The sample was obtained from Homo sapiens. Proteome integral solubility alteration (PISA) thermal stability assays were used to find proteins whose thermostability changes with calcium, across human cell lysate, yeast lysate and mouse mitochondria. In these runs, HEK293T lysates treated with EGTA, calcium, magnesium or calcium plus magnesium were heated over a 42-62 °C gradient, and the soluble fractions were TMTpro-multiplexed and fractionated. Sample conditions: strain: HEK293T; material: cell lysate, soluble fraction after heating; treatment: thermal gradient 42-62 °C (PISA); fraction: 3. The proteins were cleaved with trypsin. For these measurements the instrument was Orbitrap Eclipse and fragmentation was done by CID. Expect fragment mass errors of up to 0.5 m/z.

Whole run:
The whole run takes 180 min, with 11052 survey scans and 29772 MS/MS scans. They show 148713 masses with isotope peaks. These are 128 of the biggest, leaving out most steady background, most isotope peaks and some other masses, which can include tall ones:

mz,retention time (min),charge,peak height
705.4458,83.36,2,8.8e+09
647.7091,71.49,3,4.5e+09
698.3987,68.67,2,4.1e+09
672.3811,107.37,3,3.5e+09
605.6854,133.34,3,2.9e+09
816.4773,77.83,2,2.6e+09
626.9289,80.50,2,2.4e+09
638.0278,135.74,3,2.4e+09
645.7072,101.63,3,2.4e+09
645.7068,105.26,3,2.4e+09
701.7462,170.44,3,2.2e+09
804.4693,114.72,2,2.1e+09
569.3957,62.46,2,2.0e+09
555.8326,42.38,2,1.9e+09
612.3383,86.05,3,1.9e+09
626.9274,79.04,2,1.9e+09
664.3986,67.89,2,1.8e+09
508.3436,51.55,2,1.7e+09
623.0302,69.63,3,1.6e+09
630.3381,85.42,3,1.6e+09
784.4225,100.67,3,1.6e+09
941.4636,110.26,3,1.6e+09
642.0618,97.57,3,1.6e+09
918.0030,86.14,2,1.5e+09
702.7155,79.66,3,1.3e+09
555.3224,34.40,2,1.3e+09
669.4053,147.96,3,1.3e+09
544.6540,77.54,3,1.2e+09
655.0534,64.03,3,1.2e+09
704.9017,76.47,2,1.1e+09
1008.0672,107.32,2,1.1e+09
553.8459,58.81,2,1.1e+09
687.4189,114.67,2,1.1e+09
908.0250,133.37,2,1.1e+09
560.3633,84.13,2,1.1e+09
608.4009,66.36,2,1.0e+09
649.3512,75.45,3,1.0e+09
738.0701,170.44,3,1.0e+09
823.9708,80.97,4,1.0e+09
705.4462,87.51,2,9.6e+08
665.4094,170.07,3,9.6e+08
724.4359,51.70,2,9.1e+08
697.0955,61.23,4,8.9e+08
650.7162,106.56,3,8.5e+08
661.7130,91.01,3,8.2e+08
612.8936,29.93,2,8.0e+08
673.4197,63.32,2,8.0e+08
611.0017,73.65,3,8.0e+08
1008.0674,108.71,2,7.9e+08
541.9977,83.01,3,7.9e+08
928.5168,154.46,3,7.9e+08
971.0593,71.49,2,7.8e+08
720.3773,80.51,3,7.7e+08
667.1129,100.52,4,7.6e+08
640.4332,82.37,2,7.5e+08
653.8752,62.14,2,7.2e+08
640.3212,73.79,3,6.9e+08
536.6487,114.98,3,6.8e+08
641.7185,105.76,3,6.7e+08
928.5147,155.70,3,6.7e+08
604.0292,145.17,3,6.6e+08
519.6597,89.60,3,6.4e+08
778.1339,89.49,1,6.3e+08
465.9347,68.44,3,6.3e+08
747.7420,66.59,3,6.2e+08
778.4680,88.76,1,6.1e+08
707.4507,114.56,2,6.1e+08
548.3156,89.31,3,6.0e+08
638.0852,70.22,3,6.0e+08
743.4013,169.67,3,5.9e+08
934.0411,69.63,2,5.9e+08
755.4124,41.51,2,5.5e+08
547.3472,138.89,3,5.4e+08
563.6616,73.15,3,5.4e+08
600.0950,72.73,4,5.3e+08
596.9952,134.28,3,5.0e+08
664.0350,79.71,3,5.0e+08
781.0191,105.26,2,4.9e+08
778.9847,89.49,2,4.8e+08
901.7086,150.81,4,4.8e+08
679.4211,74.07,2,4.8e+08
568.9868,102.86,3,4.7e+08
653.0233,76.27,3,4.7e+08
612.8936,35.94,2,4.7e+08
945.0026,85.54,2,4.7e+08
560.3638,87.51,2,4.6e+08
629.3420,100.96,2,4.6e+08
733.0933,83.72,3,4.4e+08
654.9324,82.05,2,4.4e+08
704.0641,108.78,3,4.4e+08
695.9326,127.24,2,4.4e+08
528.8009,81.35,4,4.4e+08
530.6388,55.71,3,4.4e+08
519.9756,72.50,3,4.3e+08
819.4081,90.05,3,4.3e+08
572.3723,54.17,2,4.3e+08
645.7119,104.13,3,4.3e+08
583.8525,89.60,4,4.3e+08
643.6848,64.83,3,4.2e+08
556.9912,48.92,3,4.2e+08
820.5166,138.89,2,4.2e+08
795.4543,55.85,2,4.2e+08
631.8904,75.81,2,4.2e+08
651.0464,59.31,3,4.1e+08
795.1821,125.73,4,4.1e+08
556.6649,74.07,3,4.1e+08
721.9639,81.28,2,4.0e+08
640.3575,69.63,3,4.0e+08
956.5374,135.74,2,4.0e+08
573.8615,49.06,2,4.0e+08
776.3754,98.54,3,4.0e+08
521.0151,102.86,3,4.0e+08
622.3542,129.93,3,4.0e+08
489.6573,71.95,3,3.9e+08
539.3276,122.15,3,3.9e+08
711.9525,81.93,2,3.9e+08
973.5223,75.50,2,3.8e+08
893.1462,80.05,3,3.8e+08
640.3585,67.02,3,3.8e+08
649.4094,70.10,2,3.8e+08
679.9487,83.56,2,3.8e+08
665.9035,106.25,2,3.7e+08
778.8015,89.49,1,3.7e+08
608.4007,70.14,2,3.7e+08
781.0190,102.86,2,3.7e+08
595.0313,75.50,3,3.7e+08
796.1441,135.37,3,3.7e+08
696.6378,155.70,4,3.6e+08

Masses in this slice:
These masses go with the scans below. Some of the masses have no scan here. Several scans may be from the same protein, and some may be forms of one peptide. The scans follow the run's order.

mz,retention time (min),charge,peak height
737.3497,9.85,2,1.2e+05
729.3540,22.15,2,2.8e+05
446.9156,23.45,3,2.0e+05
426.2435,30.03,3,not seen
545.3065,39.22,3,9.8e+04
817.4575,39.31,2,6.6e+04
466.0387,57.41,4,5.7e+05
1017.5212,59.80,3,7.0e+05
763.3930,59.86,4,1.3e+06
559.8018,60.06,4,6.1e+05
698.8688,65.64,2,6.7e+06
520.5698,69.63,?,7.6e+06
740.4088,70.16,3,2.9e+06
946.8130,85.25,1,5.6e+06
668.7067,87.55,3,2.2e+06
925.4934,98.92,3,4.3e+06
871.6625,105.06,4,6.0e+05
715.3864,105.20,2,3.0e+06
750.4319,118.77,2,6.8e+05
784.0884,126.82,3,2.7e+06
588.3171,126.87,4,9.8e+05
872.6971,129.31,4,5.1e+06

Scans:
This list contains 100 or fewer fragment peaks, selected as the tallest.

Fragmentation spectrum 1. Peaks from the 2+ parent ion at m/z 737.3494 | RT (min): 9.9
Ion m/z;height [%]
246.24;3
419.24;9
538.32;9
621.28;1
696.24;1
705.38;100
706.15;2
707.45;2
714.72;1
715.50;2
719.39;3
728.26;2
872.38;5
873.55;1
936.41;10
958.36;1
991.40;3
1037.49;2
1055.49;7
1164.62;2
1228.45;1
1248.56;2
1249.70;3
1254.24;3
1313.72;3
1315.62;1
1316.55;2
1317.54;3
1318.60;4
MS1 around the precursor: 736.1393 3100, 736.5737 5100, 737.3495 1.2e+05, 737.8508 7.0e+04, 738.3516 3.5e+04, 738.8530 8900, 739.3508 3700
Matches: {"(+304.21)-NPSM(+15.99)ADYEAR": "fairly confident, 90%"}
Fragment assignments: y2 = 246.24, b1 = 419.24, y4 = 538.32, p-H2O(2+) = 728.26, b6 = 936.41, y9-H2O = 1037.49, y9 = 1055.49, b8 = 1228.45

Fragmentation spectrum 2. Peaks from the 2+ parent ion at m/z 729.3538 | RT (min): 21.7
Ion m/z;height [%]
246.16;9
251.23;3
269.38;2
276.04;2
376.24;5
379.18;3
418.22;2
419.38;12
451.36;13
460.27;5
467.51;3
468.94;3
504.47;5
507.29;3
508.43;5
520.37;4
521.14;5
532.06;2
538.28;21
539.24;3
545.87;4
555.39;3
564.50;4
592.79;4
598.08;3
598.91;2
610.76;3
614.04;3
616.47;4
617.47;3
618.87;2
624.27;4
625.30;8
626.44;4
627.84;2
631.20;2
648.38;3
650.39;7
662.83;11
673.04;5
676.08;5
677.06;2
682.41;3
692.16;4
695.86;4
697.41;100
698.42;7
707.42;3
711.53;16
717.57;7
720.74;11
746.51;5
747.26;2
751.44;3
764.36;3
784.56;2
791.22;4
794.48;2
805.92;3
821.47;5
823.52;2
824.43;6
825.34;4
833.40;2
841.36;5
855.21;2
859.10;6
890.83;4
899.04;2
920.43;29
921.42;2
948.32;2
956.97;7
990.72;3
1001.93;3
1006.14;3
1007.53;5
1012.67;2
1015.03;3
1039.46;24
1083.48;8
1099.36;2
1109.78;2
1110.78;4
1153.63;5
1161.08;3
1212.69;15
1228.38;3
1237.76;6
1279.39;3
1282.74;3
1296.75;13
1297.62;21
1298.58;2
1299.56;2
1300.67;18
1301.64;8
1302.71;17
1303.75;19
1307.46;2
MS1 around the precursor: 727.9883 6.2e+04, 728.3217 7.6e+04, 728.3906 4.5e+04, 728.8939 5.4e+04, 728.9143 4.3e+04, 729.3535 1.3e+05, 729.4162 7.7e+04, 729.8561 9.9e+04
Relative to scan 1, this peptide measures about 15.99 Da lighter. The peaks in common include that scan's y2 and y4. Moved by the same mass: that scan's b6 to 920.43, b8 to 1212.69, y9 to 1039.46.
Matches: {"(+304.21)-NPSMADYEAR": "fairly confident, 95%"}
Fragment assignments: y2 = 246.16, b1 or y7-H2O(2+) = 419.38, y4 = 538.28, y4 isotope = 539.24, b6 = 920.43, b6 isotope = 921.42, y9 = 1039.46, b7 = 1083.48, b8 = 1212.69

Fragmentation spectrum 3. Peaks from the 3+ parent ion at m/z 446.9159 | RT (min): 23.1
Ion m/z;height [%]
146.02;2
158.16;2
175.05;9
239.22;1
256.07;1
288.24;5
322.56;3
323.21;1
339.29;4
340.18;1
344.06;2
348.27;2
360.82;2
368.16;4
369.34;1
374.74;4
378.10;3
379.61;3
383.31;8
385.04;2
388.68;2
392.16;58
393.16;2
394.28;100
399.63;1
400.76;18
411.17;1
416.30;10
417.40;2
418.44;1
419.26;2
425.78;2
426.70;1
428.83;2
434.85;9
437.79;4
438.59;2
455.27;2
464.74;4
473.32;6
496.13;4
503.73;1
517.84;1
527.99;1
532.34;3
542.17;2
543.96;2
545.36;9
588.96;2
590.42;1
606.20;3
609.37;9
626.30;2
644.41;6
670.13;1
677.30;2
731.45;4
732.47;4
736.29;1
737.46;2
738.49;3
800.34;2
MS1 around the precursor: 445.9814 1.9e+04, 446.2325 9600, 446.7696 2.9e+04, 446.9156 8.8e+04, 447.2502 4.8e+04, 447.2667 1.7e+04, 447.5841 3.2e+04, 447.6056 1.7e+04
Matches: no confident match

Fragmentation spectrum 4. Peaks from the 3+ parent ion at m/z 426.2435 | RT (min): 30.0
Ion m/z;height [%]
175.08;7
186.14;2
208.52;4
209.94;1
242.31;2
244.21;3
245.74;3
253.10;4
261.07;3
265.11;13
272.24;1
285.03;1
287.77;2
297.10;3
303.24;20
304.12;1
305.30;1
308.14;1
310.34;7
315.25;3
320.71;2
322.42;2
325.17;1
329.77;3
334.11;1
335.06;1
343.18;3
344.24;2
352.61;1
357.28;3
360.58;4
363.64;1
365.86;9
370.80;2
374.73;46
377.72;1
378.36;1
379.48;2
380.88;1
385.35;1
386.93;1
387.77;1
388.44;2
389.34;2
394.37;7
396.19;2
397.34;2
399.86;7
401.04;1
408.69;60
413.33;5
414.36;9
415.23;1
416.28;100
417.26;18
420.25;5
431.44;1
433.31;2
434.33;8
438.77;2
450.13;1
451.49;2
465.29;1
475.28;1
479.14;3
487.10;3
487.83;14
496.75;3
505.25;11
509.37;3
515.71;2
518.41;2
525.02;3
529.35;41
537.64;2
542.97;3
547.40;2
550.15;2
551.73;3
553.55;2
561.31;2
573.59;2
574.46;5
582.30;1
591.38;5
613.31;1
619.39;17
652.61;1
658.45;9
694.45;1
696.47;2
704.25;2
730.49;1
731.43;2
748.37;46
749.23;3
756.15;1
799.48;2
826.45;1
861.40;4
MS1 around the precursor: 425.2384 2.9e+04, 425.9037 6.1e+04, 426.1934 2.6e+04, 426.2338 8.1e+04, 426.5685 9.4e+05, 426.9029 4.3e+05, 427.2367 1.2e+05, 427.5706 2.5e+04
Matches: {"(+304.21)-EANEILQR": "confident, 99%"}
Fragment assignments: y1 = 175.08, y4(2+) = 265.11, y2 = 303.24, y5(2+) = 329.77, b4-H2O(2+) = 365.86, b4(2+) = 374.73, y3 = 416.28, y3 isotope = 417.26, b1 = 434.33, b6(2+) = 487.83, b2 = 505.25, y4 = 529.35, a3 = 591.38, b3 = 619.39, y5 = 658.45, b4 = 748.37, b4 isotope = 749.23, b5 = 861.40

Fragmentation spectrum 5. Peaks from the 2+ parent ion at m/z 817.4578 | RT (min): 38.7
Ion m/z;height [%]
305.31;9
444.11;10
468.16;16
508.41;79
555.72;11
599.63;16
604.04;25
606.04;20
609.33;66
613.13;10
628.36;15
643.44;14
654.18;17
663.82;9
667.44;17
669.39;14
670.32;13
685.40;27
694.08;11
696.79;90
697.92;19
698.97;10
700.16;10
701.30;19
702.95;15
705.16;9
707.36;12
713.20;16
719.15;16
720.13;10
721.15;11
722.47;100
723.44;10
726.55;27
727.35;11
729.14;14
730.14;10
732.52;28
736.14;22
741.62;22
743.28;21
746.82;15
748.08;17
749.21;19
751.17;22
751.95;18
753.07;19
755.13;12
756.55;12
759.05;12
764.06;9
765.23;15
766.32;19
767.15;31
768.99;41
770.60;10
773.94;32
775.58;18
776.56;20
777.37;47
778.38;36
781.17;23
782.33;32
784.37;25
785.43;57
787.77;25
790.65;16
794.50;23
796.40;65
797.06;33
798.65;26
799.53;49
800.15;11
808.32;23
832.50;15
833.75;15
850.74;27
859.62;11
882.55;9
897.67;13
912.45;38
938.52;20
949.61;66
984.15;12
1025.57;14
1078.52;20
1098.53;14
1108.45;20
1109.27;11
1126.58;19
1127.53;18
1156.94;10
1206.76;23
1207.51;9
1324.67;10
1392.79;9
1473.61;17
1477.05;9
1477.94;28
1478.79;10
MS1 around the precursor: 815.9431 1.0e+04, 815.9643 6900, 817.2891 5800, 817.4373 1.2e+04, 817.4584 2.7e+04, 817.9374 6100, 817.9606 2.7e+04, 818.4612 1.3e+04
Matches: {"LQGEGAEVQLTGK(+304.21)": "confident, 99%"}
Fragment assignments: b5-NH3 = 468.16, y2 = 508.41, y9(2+) = 604.04, y3 = 609.33, b7 = 685.40, y11(2+) = 696.79, y4 = 722.47, y4 isotope = 723.44, b8-H2O = 766.32, b8 = 784.37, y5-H2O = 832.50, b9 = 912.45, y6 = 949.61, b10 = 1025.57, y7 = 1078.52, b11 = 1126.58, y9 = 1206.76, y11 = 1392.79

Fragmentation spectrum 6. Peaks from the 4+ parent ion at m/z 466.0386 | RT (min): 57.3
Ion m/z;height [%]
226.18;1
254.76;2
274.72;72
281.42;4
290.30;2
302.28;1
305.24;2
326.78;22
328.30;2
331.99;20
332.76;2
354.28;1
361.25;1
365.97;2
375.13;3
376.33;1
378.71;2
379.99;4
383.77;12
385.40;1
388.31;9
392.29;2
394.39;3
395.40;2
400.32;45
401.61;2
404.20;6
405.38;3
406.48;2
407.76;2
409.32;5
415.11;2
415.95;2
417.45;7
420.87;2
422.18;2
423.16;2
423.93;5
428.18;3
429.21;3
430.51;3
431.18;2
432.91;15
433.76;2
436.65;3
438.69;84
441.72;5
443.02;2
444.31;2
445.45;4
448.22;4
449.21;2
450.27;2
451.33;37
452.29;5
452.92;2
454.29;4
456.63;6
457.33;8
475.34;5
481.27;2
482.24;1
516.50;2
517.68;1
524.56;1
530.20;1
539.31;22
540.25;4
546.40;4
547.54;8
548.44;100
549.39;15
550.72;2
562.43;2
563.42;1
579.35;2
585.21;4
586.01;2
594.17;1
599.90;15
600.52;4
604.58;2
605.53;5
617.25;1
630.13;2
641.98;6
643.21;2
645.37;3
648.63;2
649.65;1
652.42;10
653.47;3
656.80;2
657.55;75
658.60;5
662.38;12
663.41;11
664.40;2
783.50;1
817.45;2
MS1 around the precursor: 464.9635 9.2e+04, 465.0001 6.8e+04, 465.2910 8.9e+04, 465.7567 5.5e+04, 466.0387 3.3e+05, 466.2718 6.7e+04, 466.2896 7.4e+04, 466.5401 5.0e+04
Matches: {"(+304.21)-SFLNK(+304.21)DPK(+304.21)": "confident, 99%"}
Fragment assignments: y2(2+) = 274.72, b3(2+) = 326.78, b4(2+) = 383.77, y1 = 451.33, y1 isotope = 452.29, b2 = 539.31, b2 isotope = 540.25, y2 or y4(2+) = 548.44, b5(2+) = 599.90, y3-H2O = 645.37, b3 = 652.42, b3 isotope = 653.47, b6(2+) = 657.55, y6(2+) = 662.38, y3 = 663.41, y3 isotope = 664.40

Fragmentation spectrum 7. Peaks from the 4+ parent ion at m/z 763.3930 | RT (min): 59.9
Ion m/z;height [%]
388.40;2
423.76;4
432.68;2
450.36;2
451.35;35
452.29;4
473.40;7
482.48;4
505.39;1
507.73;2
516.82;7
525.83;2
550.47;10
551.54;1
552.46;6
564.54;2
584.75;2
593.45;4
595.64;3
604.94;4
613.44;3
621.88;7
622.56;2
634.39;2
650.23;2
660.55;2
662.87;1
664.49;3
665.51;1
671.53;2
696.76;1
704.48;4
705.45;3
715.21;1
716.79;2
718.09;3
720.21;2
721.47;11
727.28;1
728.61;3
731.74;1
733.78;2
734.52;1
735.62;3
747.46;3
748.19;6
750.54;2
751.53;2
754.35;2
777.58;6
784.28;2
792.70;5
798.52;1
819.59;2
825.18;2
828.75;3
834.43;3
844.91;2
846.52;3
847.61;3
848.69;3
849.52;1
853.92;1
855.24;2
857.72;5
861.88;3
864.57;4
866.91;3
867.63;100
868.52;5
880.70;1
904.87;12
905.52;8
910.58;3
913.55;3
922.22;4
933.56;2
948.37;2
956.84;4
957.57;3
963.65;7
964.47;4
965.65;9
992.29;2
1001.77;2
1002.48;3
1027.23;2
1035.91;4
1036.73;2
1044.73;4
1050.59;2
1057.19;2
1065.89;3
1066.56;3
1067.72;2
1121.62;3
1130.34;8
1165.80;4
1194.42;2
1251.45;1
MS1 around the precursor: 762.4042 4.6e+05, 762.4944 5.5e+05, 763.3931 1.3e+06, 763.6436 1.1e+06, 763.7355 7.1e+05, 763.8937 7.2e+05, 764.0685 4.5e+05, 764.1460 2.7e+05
Matches: {"(+304.21)-SLEETVSASEEENVGHQQAGNVK(+304.21)": "confident, 99%"}
Fragment assignments: y1 = 451.35, y1 isotope = 452.29, y2 = 550.47, y2 isotope = 551.54, b3 = 634.39, y3 = 664.49, y3 isotope = 665.51, y4 = 721.47, y11(2+) = 728.61, y5 = 792.70, b5 = 864.57, b14(2+) = 904.87, y14(2+) = 922.22, b6 = 963.65, b6 isotope = 964.47, y15(2+) = 965.65, y17(2+) = 1044.73, b7 = 1050.59, b8 = 1121.62, b18(2+) = 1130.34

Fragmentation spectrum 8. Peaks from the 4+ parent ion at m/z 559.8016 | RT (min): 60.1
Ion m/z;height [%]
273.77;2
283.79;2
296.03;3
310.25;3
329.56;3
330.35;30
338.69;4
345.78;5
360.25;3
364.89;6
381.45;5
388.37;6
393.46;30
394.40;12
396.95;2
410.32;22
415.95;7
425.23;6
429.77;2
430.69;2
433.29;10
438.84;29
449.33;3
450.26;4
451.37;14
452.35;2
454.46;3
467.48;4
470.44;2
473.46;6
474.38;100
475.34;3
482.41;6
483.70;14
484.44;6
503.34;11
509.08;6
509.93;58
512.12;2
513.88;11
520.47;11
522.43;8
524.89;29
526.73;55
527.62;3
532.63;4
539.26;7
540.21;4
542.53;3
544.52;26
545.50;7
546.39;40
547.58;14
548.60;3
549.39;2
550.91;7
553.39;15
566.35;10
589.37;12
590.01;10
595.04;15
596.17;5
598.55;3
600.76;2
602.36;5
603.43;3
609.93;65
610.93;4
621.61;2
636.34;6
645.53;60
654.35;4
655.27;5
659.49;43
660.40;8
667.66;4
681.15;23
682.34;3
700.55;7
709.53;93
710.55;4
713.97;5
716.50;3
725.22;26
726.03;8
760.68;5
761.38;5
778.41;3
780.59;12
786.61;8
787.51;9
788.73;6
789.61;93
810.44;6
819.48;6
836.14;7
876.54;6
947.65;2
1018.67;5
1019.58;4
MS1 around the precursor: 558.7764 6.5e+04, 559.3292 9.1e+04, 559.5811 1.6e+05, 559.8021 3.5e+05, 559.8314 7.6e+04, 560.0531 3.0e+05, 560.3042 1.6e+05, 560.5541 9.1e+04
Matches: {"(+304.21)-QLLC(+57.02)GAAIGTHEDDK(+304.21)": "confident, 99%"}
Fragment assignments: b3(2+) = 330.35, b4(2+) = 410.32, b1 = 433.29, b5(2+) = 438.84, y1 = 451.37, y1 isotope = 452.35, y5(2+) or b6(2+) = 474.38, b7(2+) = 509.93, y6(2+) = 524.89, y12(3+) = 526.73, y7-H2O(2+) = 544.52, b2 = 546.39, b2 isotope = 547.58, y7(2+) = 553.39, y2 = 566.35, b9(2+) = 595.04, y8(2+) = 609.93, y9(2+) or b10(2+) = 645.53, b3 = 659.49, b3 isotope = 660.40, y10(2+) = 681.15, y11(2+) = 709.53, y12-H2O(2+) = 780.59, y12(2+) = 789.61, y4 = 810.44, b4 = 819.48, b5 = 876.54, b7 = 1018.67, b7 isotope = 1019.58

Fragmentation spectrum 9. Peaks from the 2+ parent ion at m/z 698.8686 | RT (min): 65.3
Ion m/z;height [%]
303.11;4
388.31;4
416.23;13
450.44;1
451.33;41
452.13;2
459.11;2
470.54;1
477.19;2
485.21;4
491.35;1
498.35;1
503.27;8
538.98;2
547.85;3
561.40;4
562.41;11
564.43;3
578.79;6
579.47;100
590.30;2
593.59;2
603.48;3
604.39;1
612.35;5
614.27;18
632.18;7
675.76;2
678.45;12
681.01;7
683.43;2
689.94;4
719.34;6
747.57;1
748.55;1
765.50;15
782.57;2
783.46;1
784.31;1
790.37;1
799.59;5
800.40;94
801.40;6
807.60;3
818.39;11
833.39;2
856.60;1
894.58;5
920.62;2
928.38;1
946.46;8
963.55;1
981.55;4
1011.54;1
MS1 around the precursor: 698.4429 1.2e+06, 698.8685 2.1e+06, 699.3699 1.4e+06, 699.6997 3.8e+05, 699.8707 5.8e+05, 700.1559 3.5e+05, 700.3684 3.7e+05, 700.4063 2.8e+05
Matches: {"(+42.01)-MELSESVQK(+304.21)": "confident, 99%"}
Fragment assignments: b2 = 303.11, a3 = 388.31, b3 = 416.23, y1 = 451.33, b4-H2O = 485.21, b4 = 503.27, y7(2+) = 547.85, y2-H2O = 561.40, y2-NH3 = 562.41, y2 = 579.47, y8(2+) = 612.35, b5-H2O = 614.27, b5 = 632.18, y3 = 678.45, p-H2O(2+) = 689.94, b6 = 719.34, y4 = 765.50, b7-H2O = 800.40, b7 = 818.39, y5 = 894.58, b8 = 946.46, y6 = 981.55

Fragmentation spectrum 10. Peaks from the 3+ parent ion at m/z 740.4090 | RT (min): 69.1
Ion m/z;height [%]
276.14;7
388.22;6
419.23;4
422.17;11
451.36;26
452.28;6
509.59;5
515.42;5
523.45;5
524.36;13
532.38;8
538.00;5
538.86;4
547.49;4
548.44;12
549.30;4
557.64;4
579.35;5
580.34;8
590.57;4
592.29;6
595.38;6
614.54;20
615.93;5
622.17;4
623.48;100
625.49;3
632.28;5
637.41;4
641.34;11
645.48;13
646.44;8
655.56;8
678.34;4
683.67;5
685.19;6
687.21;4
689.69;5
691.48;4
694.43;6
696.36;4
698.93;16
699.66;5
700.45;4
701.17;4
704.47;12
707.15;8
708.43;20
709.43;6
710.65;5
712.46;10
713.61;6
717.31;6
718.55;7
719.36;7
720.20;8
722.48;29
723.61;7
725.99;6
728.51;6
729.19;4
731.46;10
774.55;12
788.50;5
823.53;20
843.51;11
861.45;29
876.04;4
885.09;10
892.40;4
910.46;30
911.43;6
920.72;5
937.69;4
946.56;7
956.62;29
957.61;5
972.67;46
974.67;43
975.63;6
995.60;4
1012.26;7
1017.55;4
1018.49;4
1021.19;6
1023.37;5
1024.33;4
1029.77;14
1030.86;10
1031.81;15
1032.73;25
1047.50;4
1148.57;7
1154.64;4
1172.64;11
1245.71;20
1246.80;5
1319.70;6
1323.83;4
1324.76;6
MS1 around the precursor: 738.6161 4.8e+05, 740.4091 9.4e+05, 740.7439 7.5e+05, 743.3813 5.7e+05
Matches: {"(+304.21)-NLLESIPTHSDQEK(+304.21)": "confident, 99%"}
Fragment assignments: b1 = 419.23, y1 = 451.36, y1 isotope = 452.28, y6(2+) = 524.36, b2 = 532.38, y2 = 580.34, y8-H2O(2+) = 614.54, y8(2+) = 623.48, b3 = 645.48, b9(2+) = 655.56, y3-NH3 = 691.48, b10(2+) = 698.93, y3 = 708.43, y3 isotope = 709.43, b4 = 774.55, y4 = 823.53, b5-H2O = 843.51, b5 = 861.45, b13(2+) = 885.09, y5 = 910.46, y5 isotope = 911.43, b6-H2O = 956.62, b6 = 974.67, b6 isotope = 975.63, y6 = 1047.50, y7 = 1148.57, b8 = 1172.64, y8 = 1245.71, y8 isotope = 1246.80

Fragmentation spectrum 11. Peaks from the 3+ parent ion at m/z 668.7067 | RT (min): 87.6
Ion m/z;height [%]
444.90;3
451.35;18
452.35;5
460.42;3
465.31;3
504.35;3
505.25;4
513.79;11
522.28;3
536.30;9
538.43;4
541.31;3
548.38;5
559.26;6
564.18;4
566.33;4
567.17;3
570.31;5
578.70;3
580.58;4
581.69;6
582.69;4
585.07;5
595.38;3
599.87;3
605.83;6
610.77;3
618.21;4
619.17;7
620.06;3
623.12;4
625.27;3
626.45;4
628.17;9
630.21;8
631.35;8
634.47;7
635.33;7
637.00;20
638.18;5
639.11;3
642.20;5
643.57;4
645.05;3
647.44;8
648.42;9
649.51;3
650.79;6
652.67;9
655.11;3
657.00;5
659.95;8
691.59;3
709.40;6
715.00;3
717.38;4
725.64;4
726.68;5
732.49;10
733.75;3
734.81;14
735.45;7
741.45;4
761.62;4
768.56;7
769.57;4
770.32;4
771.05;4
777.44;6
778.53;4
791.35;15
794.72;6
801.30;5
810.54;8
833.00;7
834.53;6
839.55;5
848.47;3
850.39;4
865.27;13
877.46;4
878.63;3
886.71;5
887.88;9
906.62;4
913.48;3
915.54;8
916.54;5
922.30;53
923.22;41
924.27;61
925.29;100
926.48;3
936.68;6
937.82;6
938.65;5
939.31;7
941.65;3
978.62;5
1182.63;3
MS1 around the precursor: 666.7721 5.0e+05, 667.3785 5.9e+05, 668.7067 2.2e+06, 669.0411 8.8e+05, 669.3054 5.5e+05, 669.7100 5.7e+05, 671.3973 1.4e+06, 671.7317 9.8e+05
Matches: {"(+304.21)-C(+57.02)K(+304.21)EIAEELFTR": "fairly confident, 90%"}
Fragment assignments: b1 = 465.31, b3(2+) = 513.79, y4 = 536.30, y5-NH3 = 648.42, y5-NH3 isotope = 649.51, b7(2+) = 734.81, b8(2+) = 791.35, b9(2+) or y7 = 865.27, b10(2+) = 915.54, y8 = 978.62

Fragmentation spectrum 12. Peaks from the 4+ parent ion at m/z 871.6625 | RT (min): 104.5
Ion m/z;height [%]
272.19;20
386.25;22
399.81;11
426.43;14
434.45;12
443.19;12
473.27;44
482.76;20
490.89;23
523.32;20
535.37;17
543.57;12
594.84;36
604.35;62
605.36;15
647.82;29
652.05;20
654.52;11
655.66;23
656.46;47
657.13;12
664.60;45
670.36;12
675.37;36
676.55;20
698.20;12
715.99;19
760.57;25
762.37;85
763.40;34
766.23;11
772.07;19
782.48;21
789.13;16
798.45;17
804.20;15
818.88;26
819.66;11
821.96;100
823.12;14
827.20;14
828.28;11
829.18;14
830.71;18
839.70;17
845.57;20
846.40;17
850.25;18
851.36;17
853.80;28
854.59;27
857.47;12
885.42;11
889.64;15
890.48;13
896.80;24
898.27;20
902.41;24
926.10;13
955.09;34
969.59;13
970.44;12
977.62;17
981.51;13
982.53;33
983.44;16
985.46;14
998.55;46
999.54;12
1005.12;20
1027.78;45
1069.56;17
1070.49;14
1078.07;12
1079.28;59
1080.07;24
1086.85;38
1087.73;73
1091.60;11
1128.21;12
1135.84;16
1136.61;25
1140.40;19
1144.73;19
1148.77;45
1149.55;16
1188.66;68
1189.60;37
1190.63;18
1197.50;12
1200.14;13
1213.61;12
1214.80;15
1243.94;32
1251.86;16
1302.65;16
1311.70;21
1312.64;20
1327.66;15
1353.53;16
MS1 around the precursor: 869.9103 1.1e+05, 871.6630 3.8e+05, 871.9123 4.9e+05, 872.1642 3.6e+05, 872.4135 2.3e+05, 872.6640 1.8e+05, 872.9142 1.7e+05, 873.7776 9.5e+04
Matches: {"(+304.21)-SMMQSLSQNPDLAAQM(+15.99)QNPDTLSAMSNPR": "tentative, 50%", "(+304.21)-SMM(+15.99)QSLSQNPDLAAQMQNPDTLSAMSNPR": "doubtful, 25%", "(+304.21)-SM(+15.99)MQSLSQNPDLAAQMQNPDTLSAMSNPR": "doubtful, 20%"}
Positional isomers that this scan does not fully resolve.
Fragment assignments, taking the likeliest candidate: y2 = 272.19, y3 = 386.25, y4 = 473.27, b2 = 523.32, y11(2+) = 594.84, y5 = 604.35, y5 isotope = 605.36, b9(2+) = 656.46, y6 = 675.37, y6 isotope = 676.55, y13(2+) = 715.99, y7 = 762.37, y7 isotope = 763.40, b4 = 782.48, y8-H2O = 857.47, b6 = 982.53, b6 isotope = 983.44, b16(2+) = 1027.78, b7 = 1069.56, b7 isotope = 1070.49, y20(2+) = 1086.85, y10 or b17(2+) = 1091.60, b18(2+) = 1148.77, y11 = 1188.66, y11 isotope = 1189.60, y23(2+) = 1251.86, y12 = 1302.65, b9 = 1311.70, b9 isotope = 1312.64

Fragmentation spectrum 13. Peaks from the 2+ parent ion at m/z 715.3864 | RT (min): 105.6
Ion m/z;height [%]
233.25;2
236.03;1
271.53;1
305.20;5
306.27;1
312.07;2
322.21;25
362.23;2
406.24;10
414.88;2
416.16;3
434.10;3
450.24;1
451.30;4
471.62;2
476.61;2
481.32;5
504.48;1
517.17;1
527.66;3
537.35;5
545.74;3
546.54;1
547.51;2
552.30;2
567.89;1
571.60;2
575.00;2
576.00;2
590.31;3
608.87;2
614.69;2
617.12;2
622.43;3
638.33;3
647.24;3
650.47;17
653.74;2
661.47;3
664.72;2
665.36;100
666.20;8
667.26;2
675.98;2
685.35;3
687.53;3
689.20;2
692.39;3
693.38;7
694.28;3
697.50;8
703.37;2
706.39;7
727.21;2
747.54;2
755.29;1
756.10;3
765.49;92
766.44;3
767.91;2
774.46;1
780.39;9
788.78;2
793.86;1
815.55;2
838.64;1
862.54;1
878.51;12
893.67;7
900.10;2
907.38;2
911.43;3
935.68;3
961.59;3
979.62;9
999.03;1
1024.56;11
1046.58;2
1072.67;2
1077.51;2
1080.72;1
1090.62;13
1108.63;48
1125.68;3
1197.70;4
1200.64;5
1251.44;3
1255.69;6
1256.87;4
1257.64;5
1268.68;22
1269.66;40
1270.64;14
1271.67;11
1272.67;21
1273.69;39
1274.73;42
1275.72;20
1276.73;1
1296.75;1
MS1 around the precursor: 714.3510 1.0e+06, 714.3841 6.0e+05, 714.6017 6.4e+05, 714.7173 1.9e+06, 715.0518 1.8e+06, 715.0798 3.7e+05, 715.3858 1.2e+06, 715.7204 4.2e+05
Matches: {"(+304.21)-TMIDLTEFR": "confident, 99%"}
Fragment assignments: y2-NH3 = 305.20, y2 = 322.21, b1 = 406.24, y3 = 451.30, b2 = 537.35, y4 = 552.30, a3 = 622.43, b3 = 650.47, y5 = 665.36, y5 isotope = 666.20, p-H2O(2+) = 706.39, b4 = 765.49, b4 isotope = 766.44, y6 = 780.39, b5 = 878.51, b6-H2O = 961.59, b6 = 979.62, y8 = 1024.56, b7-H2O = 1090.62, b7 = 1108.63, b8 = 1255.69, b8 isotope = 1256.87

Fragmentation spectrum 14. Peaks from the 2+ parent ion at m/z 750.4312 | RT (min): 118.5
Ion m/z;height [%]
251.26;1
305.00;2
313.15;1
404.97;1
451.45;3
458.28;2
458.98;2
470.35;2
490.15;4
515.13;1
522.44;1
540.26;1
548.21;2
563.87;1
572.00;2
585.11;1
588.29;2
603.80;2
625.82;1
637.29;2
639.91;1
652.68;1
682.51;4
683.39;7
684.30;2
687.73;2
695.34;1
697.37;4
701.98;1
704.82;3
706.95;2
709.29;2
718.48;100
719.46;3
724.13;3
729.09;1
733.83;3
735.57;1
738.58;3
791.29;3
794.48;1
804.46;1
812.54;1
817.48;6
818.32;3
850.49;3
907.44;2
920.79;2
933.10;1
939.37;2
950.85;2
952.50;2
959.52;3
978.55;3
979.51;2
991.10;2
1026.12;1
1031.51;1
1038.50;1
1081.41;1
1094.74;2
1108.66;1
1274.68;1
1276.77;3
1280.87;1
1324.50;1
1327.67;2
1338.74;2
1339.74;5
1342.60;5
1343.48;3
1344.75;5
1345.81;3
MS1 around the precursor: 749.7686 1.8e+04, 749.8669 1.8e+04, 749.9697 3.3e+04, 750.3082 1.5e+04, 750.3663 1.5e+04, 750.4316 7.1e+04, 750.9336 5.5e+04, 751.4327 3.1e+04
Matches: {"(+304.21)-TAAFVLAM(+15.99)LSR": "fairly confident, 90%"}
Fragment assignments: b6 = 907.44, y8 = 952.50, b7 = 978.55, b7 isotope = 979.51

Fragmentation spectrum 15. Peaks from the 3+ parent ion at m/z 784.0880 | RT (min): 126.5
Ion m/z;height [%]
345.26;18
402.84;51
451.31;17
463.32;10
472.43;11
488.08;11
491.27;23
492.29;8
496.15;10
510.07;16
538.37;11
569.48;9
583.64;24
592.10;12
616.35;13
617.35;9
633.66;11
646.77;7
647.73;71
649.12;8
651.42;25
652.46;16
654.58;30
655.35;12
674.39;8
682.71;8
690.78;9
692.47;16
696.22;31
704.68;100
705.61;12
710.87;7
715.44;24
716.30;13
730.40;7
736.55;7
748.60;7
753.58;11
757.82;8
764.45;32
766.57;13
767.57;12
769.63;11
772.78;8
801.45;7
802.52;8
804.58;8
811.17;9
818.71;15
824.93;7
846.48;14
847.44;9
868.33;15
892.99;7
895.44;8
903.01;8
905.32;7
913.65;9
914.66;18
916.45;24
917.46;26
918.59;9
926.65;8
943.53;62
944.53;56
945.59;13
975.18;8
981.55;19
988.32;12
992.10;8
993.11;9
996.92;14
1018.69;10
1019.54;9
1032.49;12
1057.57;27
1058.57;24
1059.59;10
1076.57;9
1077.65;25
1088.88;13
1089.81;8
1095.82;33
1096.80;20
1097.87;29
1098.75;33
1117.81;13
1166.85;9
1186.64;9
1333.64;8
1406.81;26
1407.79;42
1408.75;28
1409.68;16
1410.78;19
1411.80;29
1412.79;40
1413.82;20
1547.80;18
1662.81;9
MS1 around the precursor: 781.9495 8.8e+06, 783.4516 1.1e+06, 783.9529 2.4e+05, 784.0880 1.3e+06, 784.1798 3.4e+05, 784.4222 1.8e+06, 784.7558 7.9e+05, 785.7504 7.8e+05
Matches: {"(+304.21)-RIDDTIFQNPMVQEAIR": "confident, 99%"}
Fragment assignments: b3(2+) = 345.26, b4(2+) = 402.84, y8(2+) = 472.43, b6(2+) = 510.07, b7(2+) = 583.64, y5 = 616.35, b8(2+) = 647.73, b9(2+) = 704.68, y6 = 715.44, y6 isotope = 716.30, b4 = 804.58, b11(2+) = 818.71, y7 = 846.48, y7 isotope = 847.44, b12(2+) = 868.33, b5 = 905.32, y8 = 943.53, b14(2+) = 996.92, b6 = 1018.69, b15(2+) = 1032.49, y9 = 1057.57, b16(2+) = 1088.88, b9 = 1407.79, b9 isotope = 1408.75

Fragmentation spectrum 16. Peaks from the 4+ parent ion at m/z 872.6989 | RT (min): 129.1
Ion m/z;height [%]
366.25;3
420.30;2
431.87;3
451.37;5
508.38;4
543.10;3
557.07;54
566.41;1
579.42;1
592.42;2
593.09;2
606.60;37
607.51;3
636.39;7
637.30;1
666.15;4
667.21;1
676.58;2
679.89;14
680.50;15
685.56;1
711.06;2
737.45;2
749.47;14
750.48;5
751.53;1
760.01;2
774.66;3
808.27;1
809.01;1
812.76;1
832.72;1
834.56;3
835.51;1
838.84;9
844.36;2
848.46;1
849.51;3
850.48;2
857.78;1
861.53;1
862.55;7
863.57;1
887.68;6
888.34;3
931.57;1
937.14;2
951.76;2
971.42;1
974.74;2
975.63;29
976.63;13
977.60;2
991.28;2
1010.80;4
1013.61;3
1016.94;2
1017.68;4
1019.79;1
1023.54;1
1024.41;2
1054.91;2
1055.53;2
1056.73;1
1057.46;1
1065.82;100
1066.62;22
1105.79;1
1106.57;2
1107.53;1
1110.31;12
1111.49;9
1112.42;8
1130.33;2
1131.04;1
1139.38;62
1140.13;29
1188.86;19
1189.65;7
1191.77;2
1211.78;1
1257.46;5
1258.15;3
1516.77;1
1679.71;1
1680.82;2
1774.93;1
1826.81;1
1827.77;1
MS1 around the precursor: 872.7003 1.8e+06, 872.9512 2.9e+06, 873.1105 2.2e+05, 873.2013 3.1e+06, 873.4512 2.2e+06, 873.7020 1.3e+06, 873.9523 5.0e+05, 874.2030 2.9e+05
Matches: {"(+304.21)-DSELLIHVFPC(+57.02)VPERPGMPC(+57.02)PGEDK(+304.21)": "confident, 99%"}
Fragment assignments: b5(2+) = 431.87, y1 = 451.37, b7(2+) = 557.07, b8(2+) = 606.60, b3 = 636.39, b3 isotope = 637.30, b9(2+) = 679.89, y16(3+) = 711.06, b4 = 749.47, b4 isotope = 750.48, y17(3+) = 760.01, y11(2+) = 774.66, a5 = 834.56, y12(2+) or y19(3+) = 838.84, y5 = 849.51, y5 isotope = 850.48, b5 = 862.55, b5 isotope = 863.57, y13(2+) = 887.68, y14(2+) = 937.14, y22(3+) = 951.76, b6 = 975.63, b6 isotope = 976.63, y16(2+) = 1065.82, y7 = 1106.57, y7 isotope = 1107.53, y17(2+) = 1139.38, y18(2+) = 1188.86, y19(2+) = 1257.46

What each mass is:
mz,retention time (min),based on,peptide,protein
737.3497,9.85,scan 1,(+304.21)-NPSM(+15.99)ADYEAR,XIAP
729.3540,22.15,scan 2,(+304.21)-NPSMADYEAR,XIAP
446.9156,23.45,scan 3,not assigned,-
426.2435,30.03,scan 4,(+304.21)-EANEILQR,IMPDH2 (or a close relative)
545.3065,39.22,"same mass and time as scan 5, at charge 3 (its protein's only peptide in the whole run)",LQGEGAEVQLTGK(+304.21),SDSL (rests on one peptide)
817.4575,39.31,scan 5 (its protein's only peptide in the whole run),LQGEGAEVQLTGK(+304.21),SDSL (rests on one peptide)
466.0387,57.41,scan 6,(+304.21)-SFLNK(+304.21)DPK(+304.21),PRKCI
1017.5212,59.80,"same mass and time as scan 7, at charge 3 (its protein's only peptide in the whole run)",(+304.21)-SLEETVSASEEENVGHQQAGNVK(+304.21),MRNIP (rests on one peptide)
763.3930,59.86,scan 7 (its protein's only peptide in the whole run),(+304.21)-SLEETVSASEEENVGHQQAGNVK(+304.21),MRNIP (rests on one peptide)
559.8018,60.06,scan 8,(+304.21)-QLLC(+57.02)GAAIGTHEDDK(+304.21),IMPDH2
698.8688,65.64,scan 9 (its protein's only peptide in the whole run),(+42.01)-MELSESVQK(+304.21),COMMD3 (rests on one peptide)
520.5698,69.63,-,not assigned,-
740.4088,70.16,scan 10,(+304.21)-NLLESIPTHSDQEK(+304.21),ARID4B
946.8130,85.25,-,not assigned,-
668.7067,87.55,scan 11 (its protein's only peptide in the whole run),(+304.21)-C(+57.02)K(+304.21)EIAEELFTR,AMPD2 (rests on one peptide)
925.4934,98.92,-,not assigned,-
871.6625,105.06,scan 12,(+304.21)-SMMQSLSQNPDLAAQM(+15.99)QNPDTLSAMSNPR (site uncertain),UBQLN1
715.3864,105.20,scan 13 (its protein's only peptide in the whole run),(+304.21)-TMIDLTEFR,CEP290 (rests on one peptide)
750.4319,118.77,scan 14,(+304.21)-TAAFVLAM(+15.99)LSR,DDX19A (or a close relative)
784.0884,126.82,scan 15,(+304.21)-RIDDTIFQNPMVQEAIR,XIAP
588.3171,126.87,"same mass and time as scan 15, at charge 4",(+304.21)-RIDDTIFQNPMVQEAIR,XIAP
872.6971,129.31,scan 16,(+304.21)-DSELLIHVFPC(+57.02)VPERPGMPC(+57.02)PGEDK(+304.21),PRKCI

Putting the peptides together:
- Scans 1, 2 and 15: 2 peptides of E3 ubiquitin-protein ligase XIAP (XIAP, P98170). These scans cover residues 259-268 and 365-381 of its 497 residues.
- Scans 4 and 8: 2 peptides of Inosine-5'-monophosphate dehydrogenase 2 (IMPDH2, P12268). These scans cover residues 196-203 and 243-257 of its 514 residues. 1 of the peptides could also come from a close relative.
- Scans 6 and 16: 2 peptides of Protein kinase C iota type (PRKCI, P41743). These scans cover residues 98-122 and 495-502 of its 596 residues.